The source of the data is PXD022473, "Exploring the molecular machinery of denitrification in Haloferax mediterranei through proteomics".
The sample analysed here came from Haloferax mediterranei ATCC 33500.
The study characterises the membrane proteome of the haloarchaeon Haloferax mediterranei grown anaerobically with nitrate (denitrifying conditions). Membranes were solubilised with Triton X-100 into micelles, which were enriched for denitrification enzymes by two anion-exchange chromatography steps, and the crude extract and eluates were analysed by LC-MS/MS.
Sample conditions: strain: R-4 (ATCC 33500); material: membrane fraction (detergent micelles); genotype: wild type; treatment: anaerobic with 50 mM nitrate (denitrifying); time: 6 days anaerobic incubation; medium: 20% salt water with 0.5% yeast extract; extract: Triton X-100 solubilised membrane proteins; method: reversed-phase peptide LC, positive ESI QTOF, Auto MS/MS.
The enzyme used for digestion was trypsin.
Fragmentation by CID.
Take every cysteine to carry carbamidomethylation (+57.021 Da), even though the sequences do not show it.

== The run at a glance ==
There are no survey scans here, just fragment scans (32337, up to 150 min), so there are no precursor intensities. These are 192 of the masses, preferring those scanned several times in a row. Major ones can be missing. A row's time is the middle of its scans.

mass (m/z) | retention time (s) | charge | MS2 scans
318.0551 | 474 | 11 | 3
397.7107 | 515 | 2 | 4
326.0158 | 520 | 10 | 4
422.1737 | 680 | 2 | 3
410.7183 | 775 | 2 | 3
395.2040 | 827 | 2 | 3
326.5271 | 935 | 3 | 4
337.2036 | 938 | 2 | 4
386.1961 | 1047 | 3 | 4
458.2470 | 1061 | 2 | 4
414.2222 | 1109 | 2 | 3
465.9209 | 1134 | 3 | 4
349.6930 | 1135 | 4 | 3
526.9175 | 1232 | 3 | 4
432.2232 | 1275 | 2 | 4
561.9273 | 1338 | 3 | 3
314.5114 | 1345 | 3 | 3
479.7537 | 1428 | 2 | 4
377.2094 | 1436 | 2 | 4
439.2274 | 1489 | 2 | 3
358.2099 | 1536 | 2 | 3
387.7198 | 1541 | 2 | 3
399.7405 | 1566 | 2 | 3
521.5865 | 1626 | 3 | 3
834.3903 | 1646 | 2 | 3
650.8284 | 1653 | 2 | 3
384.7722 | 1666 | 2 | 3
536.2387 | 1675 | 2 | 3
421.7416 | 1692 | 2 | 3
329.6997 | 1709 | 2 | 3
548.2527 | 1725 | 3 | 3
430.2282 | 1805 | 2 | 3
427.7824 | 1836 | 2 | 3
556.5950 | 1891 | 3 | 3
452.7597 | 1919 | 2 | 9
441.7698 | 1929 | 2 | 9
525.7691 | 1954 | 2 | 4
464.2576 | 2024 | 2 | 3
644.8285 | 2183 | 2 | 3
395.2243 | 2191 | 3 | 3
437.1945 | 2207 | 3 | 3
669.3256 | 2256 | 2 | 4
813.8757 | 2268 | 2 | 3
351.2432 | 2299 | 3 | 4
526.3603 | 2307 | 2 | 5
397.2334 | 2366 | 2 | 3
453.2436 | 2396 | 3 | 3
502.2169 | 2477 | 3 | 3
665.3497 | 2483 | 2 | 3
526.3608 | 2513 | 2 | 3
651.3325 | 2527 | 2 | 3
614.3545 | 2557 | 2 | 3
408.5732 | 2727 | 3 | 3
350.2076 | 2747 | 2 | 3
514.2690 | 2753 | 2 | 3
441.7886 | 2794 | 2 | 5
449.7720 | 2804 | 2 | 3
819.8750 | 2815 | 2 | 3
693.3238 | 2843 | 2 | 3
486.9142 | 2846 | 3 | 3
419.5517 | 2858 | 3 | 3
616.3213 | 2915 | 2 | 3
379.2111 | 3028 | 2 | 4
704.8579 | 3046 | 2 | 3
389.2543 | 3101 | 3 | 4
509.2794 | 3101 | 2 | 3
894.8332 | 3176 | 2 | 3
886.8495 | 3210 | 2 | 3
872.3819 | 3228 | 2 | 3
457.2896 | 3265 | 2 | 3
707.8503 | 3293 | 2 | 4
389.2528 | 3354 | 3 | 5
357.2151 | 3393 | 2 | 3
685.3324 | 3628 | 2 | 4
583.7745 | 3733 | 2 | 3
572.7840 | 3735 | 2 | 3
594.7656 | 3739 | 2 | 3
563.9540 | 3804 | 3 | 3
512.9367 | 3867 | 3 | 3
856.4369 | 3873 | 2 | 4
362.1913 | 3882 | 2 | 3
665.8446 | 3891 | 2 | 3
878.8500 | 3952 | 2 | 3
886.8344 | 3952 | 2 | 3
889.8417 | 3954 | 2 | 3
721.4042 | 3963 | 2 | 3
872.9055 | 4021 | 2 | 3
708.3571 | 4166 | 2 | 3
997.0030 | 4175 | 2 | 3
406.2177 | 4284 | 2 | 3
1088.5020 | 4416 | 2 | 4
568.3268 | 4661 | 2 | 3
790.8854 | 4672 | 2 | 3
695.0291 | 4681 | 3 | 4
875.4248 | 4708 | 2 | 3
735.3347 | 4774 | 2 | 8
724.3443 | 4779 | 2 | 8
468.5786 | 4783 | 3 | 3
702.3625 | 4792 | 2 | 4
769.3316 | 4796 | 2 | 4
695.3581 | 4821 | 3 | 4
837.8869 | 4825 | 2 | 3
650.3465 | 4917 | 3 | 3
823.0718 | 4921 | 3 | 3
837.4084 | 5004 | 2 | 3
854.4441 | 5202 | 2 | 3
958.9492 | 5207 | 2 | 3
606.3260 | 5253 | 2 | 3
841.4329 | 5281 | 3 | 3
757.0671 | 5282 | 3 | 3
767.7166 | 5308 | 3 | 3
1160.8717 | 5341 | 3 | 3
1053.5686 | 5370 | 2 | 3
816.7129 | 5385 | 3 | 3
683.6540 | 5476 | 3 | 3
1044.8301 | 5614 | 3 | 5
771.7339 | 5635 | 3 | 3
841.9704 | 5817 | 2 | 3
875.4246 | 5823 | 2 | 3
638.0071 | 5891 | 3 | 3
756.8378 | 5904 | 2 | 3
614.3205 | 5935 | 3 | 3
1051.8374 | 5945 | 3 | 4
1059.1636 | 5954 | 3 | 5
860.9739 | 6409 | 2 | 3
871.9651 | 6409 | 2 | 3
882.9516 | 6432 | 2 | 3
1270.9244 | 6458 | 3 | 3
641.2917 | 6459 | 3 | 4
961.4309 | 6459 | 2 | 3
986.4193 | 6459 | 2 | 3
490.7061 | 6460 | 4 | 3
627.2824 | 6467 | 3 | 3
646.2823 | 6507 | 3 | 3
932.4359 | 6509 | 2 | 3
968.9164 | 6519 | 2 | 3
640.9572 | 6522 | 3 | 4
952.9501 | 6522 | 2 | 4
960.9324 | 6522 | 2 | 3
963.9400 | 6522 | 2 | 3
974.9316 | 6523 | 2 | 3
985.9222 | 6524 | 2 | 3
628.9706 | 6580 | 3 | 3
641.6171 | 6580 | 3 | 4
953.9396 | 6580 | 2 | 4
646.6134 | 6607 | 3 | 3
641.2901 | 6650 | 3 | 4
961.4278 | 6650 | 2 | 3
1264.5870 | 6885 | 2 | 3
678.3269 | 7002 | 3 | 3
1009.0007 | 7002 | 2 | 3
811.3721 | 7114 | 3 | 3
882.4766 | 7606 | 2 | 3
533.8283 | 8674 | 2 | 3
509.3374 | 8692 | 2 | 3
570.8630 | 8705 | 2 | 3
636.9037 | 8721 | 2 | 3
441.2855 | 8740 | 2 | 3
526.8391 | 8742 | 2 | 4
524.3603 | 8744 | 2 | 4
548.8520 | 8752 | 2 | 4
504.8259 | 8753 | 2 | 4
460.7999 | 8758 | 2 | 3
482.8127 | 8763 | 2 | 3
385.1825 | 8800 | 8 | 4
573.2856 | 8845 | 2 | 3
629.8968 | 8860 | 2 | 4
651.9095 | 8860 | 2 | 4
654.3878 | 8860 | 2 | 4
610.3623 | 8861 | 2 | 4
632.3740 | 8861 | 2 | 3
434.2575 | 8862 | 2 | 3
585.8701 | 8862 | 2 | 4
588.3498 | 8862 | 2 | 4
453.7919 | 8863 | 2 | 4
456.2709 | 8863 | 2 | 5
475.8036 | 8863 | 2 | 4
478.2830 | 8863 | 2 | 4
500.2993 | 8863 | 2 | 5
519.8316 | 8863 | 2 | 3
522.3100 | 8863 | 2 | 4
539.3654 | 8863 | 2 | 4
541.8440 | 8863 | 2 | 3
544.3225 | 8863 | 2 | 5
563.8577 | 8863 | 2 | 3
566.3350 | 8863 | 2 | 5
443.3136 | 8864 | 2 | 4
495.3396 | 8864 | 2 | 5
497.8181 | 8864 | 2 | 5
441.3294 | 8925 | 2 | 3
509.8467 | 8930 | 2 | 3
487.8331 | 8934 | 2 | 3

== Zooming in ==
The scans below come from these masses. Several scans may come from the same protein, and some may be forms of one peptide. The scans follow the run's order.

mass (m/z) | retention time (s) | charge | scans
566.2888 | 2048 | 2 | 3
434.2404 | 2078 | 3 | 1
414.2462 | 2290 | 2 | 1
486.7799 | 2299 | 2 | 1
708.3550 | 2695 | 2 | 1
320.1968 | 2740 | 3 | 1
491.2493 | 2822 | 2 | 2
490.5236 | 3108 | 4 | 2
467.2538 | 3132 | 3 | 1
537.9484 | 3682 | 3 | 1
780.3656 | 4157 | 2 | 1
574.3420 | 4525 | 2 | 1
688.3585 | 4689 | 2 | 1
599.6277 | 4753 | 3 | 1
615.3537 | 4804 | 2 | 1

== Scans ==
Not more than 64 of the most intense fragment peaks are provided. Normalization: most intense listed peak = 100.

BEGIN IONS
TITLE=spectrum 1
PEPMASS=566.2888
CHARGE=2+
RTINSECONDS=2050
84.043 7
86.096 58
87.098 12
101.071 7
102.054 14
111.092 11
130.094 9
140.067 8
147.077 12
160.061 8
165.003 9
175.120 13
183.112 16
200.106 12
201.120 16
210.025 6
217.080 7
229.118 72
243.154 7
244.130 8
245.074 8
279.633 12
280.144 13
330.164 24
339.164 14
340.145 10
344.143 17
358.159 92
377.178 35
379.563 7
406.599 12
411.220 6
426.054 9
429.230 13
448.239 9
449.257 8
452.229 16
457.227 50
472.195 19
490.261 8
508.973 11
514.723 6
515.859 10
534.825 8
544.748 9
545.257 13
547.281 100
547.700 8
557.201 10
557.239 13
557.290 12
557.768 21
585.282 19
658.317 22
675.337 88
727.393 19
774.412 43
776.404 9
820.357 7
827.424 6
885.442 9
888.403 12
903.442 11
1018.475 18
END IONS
Peak identities:
84.043	Imm-E-18
86.096	Imm-L/I
87.098	Imm-L/I M+1
101.071	Imm-Q
102.054	Imm-E
175.120	y1
201.120	a2
217.080	int(DE-28)
229.118	b2
245.074	int(DE)
330.164	a3
340.145	b3-18
344.143	int(DEV)
358.159	b3
377.178	y3
429.230	a4
452.229	y8^2+
457.227	b4
490.261	y4
547.281	y5
557.290	a5
557.768	precursor-17^2+
585.282	b5
658.317	y6-17
675.337	y6
774.412	y7
885.442	y8-18
903.442	y8
1018.475	y9
Suggested sequence: LDEVQGLSDR
Match probability: 99%

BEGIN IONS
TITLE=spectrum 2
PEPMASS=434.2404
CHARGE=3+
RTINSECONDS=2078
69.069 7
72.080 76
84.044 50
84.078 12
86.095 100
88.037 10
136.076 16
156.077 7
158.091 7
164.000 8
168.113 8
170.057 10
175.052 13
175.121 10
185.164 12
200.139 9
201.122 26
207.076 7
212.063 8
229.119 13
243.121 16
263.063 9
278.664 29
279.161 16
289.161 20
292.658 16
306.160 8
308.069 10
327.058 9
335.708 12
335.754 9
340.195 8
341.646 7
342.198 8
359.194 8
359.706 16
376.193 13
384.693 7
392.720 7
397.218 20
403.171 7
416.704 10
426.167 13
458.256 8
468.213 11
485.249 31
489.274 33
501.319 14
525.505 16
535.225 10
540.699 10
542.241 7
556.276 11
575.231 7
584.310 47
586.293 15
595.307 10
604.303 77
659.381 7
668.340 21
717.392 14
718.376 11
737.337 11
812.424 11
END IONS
Peak identities:
72.080	Imm-V
84.044	Imm-E-18
86.095	Imm-L/I
158.091	y1-17
175.121	y1
201.122	int(LS)
229.119	int(EV)
289.161	y2
292.658	b5^2+
340.195	b6-18^2+
359.194	y6^2+
376.193	y3
468.213	b4-17
485.249	b4
489.274	y4
584.310	b5
586.293	y5-18
604.303	y5
717.392	y6
812.424	b7
Suggested sequence: ARQEVIDLSNR
Match probability: 90%

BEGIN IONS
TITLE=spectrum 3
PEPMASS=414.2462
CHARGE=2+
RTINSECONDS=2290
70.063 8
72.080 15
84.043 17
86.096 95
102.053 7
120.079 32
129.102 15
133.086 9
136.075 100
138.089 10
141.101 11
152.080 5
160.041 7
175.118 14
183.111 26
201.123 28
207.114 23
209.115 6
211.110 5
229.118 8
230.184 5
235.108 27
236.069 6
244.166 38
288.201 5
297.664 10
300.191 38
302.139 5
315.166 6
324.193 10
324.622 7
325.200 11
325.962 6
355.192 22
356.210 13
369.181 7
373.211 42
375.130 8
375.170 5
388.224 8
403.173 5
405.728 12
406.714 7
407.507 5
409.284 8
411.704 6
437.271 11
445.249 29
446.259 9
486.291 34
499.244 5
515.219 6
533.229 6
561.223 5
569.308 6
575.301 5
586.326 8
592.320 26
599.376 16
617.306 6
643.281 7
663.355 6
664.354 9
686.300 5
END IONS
Peak identities:
72.080	Imm-V
84.043	Imm-E-18
86.096	Imm-L/I
102.053	a1
129.102	y1-18
201.123	a2
211.110	b2-18
229.118	b2
244.166	y2
300.191	y5^2+
324.193	b3-18
373.211	y3
437.271	b4-18
486.291	y4
599.376	y5
Suggested sequence: EVLLEPK
Match probability: 95%

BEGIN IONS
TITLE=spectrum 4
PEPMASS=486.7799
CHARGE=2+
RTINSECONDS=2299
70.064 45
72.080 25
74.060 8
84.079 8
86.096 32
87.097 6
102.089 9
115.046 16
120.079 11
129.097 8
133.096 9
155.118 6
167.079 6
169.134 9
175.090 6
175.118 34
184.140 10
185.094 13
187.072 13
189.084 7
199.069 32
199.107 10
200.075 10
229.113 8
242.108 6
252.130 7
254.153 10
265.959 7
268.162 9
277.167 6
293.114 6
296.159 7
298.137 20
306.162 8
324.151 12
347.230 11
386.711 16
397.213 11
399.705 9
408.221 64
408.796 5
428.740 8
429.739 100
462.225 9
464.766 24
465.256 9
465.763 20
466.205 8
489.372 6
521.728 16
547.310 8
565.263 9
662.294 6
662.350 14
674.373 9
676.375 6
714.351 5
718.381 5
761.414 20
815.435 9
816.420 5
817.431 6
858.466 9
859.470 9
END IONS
Peak identities:
70.064	Imm-P
72.080	Imm-V
74.060	Imm-T
86.096	Imm-L/I
175.118	y1
429.739	y8^2+
547.310	y5
662.350	y6
761.414	y7
858.466	y8
859.470	y8 M+1
Suggested sequence: IPVDSTALR isolated at M+1
Match probability: 99%

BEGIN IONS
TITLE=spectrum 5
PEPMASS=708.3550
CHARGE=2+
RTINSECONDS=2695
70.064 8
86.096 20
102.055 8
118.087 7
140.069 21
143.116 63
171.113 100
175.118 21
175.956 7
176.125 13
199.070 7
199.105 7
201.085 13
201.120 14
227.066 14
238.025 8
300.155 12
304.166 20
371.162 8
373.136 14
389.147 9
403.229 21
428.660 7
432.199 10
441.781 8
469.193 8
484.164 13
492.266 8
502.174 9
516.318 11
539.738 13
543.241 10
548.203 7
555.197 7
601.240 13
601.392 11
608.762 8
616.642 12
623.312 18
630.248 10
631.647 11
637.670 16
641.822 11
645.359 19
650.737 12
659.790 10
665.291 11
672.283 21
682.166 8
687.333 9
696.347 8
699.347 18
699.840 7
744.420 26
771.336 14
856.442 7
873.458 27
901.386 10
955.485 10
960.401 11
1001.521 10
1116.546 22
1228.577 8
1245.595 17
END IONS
Peak identities:
86.096	Imm-L/I
102.055	Imm-E
143.116	a2
171.113	b2
175.118	y1
300.155	b3
304.166	y2
373.136	int(EDQ)
403.229	y3
492.266	y8-18^2+
502.174	int(EDQE)
516.318	y4
543.241	b5
623.312	y10^2+
645.359	y5
672.283	b6
699.347	precursor-18^2+
699.840	precursor-17^2+
744.420	y6
856.442	y7-17
873.458	y7
1001.521	y8
1116.546	y9
1228.577	y10-17
1245.595	y10
Suggested sequence: AVEDQEVEIVER
Match probability: 99%

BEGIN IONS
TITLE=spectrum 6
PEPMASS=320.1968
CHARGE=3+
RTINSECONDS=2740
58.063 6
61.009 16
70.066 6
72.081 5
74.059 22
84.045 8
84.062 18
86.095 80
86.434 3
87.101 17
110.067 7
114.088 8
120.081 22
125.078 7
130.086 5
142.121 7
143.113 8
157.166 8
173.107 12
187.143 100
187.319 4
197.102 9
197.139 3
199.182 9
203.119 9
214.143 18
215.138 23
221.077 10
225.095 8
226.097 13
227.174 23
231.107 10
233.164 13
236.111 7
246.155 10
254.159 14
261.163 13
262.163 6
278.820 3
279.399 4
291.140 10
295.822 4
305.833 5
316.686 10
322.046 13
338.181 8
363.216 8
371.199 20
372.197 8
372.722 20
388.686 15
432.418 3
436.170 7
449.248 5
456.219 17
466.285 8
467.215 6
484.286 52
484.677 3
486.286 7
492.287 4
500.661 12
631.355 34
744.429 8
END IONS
Peak identities:
74.059	y1^2+
86.095	Imm-L/I
120.081	Imm-F
130.086	y1-17
187.143	a2
215.138	b2
227.174	int(II)
338.181	int(ISH)
371.199	y3
372.722	y6^2+
466.285	y4-18
484.286	y4
631.355	y5
744.429	y6
Suggested sequence: TIIFISHK
Match probability: 98%

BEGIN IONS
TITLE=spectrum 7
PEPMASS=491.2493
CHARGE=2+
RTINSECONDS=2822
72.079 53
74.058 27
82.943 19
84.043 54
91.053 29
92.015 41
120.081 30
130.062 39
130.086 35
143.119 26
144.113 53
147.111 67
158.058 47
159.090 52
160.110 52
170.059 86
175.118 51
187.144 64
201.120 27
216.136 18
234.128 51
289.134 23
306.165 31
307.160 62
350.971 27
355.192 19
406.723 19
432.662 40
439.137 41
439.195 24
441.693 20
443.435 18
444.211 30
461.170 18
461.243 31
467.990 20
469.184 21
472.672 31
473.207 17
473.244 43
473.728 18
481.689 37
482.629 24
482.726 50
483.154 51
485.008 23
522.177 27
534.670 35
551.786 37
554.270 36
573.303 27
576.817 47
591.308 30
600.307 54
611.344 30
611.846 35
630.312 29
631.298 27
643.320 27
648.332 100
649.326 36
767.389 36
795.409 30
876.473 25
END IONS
Peak identities:
72.079	Imm-V
120.081	Imm-F
159.090	Imm-W
175.118	y1
306.165	a2
473.244	y4-17
482.726	precursor-17^2+
573.303	y5-18
591.308	y5
630.312	y6-18
631.298	y6-17
648.332	y6
795.409	y7
Suggested sequence: WFGTTVDR
Match probability: 65%

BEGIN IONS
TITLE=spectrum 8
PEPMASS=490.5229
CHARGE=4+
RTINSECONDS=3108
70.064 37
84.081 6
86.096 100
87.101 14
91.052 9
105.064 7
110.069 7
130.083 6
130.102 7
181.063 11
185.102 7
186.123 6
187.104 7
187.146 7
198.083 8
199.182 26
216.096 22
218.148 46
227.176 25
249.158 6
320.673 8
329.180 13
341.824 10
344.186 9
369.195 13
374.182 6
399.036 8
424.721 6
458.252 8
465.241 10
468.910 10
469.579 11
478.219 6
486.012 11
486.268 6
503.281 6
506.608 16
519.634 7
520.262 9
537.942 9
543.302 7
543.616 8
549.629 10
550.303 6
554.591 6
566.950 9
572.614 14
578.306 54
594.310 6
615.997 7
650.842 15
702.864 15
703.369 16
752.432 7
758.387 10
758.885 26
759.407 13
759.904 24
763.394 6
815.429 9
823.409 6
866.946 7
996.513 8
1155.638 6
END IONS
Peak identities:
70.064	Imm-P
84.081	Imm-K-17
86.096	Imm-L/I
87.101	Imm-L/I M+1
110.069	Imm-H
199.182	a2
216.096	int(SQ)
218.148	y2
227.176	b2
320.673	y6^2+
329.180	int(LSQ)
369.195	y7^2+
424.721	y8-18^2+
468.910	y13^3+
486.012	precursor-18^4+
486.268	b13^3+
503.281	y5
506.608	y14^3+
578.306	y16^3+
615.997	y17^3+
702.864	y13^2+
703.369	y13^2+ M+1
759.407	y14^2+
759.904	y14^2+ M+1
866.946	y16^2+
Suggested sequence: LLSQIGRPIDEPHVADAK
Match probability: 90%

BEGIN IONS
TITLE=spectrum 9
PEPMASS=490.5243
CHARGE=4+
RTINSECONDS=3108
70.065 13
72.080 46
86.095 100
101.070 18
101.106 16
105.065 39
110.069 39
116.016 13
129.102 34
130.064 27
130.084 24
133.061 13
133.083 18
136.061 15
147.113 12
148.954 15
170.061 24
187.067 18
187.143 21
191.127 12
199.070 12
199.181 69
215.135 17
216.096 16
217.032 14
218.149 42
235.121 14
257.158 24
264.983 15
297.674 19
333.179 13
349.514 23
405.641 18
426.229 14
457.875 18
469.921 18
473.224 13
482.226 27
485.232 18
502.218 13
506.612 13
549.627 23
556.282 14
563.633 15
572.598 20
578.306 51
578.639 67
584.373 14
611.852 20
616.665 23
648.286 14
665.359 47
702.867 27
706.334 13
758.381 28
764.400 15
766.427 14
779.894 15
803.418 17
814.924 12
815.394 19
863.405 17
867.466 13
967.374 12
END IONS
Same precursor as scan 8 and at about the same time. Recurring here: that scan's y2, y13^2+, y14^3+ and y16^3+.
Peak identities:
70.065	Imm-P
72.080	Imm-V
86.095	Imm-L/I
101.106	Imm-K
110.069	Imm-H
129.102	y1-18
147.113	y1
199.181	a2
218.149	y2
333.179	y3
482.226	y9-18^2+
506.612	y14^3+
578.306	y16^3+
578.639	y16^3+ M+1
611.852	b11^2+
665.359	y12-18^2+
702.867	y13^2+
814.924	y15-17^2+
Suggested sequence: LLSQIGRPIDEPHVADAK
Match probability: 90%

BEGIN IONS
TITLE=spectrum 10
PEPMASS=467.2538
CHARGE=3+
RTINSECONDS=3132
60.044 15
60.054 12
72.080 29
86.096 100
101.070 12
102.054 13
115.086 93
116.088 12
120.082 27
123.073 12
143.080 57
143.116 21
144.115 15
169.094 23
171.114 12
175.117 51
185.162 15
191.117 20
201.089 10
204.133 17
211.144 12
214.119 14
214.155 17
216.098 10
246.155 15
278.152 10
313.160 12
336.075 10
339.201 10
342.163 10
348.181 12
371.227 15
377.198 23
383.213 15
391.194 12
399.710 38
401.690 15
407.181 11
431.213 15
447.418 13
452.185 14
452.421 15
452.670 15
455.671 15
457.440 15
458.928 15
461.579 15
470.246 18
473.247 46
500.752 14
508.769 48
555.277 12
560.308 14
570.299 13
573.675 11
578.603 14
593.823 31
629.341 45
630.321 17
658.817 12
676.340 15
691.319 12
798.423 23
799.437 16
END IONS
Peak identities:
60.044	Imm-S
86.096	Imm-L/I
101.070	Imm-Q
115.086	a2
116.088	a2 M+1
120.082	Imm-F
143.080	b2
143.116	int(GI-28)
171.114	int(GI)
175.117	y1
214.119	b3
216.098	int(SQ)
246.155	y2
383.213	y3
391.194	y7-17^2+
399.710	y7^2+
461.579	precursor-17^3+
470.246	y4
473.247	y8^2+
508.769	y9^2+
593.823	y11^2+
629.341	y12^2+
798.423	y7
Suggested sequence: AAAGIAFSQLSHAR
Match probability: 99%

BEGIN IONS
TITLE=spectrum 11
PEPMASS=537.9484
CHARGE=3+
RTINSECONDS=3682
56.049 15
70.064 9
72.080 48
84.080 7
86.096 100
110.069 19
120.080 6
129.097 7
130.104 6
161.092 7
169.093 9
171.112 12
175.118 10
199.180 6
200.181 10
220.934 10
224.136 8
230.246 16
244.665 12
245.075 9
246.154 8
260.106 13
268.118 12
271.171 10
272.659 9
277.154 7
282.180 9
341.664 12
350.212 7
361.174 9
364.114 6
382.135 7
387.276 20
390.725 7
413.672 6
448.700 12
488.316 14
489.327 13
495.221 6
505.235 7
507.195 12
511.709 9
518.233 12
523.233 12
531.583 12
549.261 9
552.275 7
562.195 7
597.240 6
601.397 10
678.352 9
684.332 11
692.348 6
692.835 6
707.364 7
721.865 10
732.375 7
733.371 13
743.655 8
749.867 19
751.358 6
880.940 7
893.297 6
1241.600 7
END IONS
Peak identities:
72.080	Imm-V
86.096	Imm-L/I
110.069	Imm-H
171.112	b2
175.118	y1
244.665	y4^2+
387.276	y3
448.700	b9^2+
488.316	y4
601.397	y5
749.867	y14^2+
Suggested sequence: LGEAMHAADDITVLR
Match probability: 90%

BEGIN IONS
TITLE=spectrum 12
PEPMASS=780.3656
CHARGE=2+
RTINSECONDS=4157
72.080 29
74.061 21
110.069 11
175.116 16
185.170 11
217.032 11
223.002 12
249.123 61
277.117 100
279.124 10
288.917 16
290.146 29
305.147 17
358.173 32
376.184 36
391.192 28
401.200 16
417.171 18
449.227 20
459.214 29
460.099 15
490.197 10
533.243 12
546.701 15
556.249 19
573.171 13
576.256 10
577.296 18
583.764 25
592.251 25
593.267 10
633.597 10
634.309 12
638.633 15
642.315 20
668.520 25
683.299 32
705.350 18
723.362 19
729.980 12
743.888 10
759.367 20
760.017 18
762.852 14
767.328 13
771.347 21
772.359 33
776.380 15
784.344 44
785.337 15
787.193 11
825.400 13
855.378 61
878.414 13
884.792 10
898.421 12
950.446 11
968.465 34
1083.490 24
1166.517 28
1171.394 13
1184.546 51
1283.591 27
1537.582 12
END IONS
Peak identities:
72.080	Imm-V
74.061	Imm-T
175.116	y1
249.123	a2
277.117	b2
290.146	y2
358.173	b3-18
376.184	b3
391.192	y3
401.200	int(TDLA)
533.243	y9-18^2+
583.764	y10-18^2+
592.251	b5
642.315	y11^2+
683.299	y5
705.350	b6
767.328	y6-17
771.347	precursor-18^2+
776.380	b7
784.344	y6
855.378	y7
950.446	y8-18
968.465	y8
1083.490	y9
1166.517	y10-18
1184.546	y10
1283.591	y11
Suggested sequence: EFVTDLATEYTDR
Match probability: 99%

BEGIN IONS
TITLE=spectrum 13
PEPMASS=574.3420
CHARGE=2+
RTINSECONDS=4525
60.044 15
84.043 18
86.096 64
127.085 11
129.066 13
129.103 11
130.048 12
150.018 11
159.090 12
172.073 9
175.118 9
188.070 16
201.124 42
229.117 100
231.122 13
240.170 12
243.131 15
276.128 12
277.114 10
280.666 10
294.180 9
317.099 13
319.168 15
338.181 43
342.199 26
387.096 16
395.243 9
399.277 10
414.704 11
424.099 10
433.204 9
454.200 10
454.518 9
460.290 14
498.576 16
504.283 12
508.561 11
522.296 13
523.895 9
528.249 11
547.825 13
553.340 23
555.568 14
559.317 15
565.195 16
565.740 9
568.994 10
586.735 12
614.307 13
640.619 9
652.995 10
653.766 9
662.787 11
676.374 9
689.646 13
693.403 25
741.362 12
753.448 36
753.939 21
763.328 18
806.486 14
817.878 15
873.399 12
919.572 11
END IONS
Peak identities:
84.043	Imm-E-18
86.096	Imm-L/I
175.118	y1
201.124	a2
229.117	b2
338.181	y2
342.199	b3
460.290	y7^2+
522.296	y4
676.374	y5-17
693.403	y5
806.486	y6
919.572	y7
Suggested sequence: VEILK(carb)ALYR
Match probability: 90%

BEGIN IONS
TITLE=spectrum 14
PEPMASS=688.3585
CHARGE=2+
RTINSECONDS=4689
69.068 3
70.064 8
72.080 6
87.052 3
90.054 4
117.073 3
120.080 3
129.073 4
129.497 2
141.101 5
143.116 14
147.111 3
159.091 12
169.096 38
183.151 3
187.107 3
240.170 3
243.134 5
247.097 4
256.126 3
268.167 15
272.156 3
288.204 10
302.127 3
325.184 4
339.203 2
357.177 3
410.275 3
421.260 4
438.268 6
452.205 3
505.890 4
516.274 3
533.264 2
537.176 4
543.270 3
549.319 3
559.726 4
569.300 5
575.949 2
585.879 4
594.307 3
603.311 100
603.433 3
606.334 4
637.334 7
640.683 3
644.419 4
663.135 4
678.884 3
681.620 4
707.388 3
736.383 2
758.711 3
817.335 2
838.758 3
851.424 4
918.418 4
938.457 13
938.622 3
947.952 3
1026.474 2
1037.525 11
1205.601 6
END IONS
Peak identities:
70.064	Imm-P
72.080	Imm-V
120.080	Imm-F
141.101	int(PA-28)
143.116	a2
169.096	int(PA)
187.107	int(VS)
240.170	a3
268.167	b3
288.204	y2
339.203	b4
410.275	a5
438.268	b5
533.264	y4-17
594.307	y11-18^2+
603.311	y11^2+
637.334	y5
851.424	y7
938.457	y8
1037.525	y9
1205.601	y11
Suggested sequence: GIPAVSDVSFDIR
Match probability: 90%

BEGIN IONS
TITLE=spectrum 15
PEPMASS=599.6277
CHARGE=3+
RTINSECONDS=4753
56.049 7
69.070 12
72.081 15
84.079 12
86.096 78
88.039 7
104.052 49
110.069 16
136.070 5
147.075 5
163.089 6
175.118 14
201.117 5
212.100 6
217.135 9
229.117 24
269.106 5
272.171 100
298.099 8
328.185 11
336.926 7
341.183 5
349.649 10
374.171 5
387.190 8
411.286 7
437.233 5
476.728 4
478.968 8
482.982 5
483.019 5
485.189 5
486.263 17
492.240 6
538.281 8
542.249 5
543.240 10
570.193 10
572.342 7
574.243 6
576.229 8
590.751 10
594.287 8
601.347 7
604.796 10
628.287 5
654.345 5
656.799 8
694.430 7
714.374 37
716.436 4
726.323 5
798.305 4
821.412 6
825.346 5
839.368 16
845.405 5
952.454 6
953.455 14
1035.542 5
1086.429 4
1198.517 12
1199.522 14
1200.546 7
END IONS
Peak identities:
72.081	Imm-V
86.096	Imm-L/I
88.039	Imm-D
104.052	Imm-M
110.069	Imm-H
175.118	y1
229.117	int(DI)
269.106	int(MH)
272.171	y2
328.185	int(DIV)
374.171	int(ELM)
476.728	b9^2+
486.263	y4
538.281	b5
542.249	b10^2+
590.751	b11-18^2+
714.374	y6
839.368	b8
845.405	y7
952.454	b9
1198.517	b11
1199.522	b11 M+1
Suggested sequence: LGVMHDGELMDIVDPR
Match probability: 99%

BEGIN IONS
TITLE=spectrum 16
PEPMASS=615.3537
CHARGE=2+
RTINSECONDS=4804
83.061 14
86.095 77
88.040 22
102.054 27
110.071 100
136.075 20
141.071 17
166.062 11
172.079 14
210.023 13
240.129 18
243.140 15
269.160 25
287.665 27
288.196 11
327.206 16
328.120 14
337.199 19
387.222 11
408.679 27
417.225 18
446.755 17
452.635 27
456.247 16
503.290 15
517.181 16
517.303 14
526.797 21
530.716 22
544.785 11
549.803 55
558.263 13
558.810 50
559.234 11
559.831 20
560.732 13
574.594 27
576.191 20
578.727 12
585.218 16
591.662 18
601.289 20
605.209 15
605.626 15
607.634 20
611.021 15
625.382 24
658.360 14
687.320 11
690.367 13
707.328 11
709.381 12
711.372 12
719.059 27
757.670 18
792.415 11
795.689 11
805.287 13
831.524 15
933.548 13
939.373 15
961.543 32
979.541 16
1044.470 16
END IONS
Peak identities:
86.095	Imm-L/I
102.054	Imm-E
110.071	Imm-H
269.160	y2
503.290	y9^2+
549.803	b10^2+
559.831	y10^2+
933.548	a9
961.543	b9
Suggested sequence: (pyro)-QIAGIRPLEHL
Match probability: 90%

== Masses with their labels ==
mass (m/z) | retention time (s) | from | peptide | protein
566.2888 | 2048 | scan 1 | LDEVQGLSDR | rbsA
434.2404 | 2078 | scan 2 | ARQEVIDLSNR | rbsA
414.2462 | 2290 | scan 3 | EVLLEPK | rbsA
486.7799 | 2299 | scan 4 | IPVDSTALR isolated at M+1 | mat
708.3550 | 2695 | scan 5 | AVEDQEVEIVER | mat
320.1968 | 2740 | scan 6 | TIIFISHK | rbsA
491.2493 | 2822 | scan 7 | WFGTTVDR (uncertain) | rbsA, if the peptide is right
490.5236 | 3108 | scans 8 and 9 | LLSQIGRPIDEPHVADAK | mat
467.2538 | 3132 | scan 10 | AAAGIAFSQLSHAR | lolE
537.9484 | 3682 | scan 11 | LGEAMHAADDITVLR | rbsA
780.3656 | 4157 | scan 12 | EFVTDLATEYTDR | mat
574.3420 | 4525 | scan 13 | VEILK(carb)ALYR | rbsA
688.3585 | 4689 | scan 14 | GIPAVSDVSFDIR | rbsA
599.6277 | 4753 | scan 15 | LGVMHDGELMDIVDPR | rbsA
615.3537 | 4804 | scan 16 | (pyro)-QIAGIRPLEHL | lolE

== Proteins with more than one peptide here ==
- Scans 1, 2, 3, 6, 11, 13, 14 and 15: 8 peptides of ABC transporter ATP-binding protein (rbsA, I3R4M4). These scans cover residues 119-129, 151-159, 194-216, 242-248, 271-283 and 463-488 of its 519 residues. Scan 7 may belong here too.
- Scans 4, 5, 8, 9 and 12: 4 peptides of S-adenosylmethionine synthase (mat, I3R5D5). These scans cover residues 15-26, 103-111, 238-250 and 343-360 of its 402 residues.
- Scans 10 and 16: 2 peptides of ABC transporter permease (lolE, I3R6Q3). These scans cover residues 19-32 and 408-418 of its 418 residues.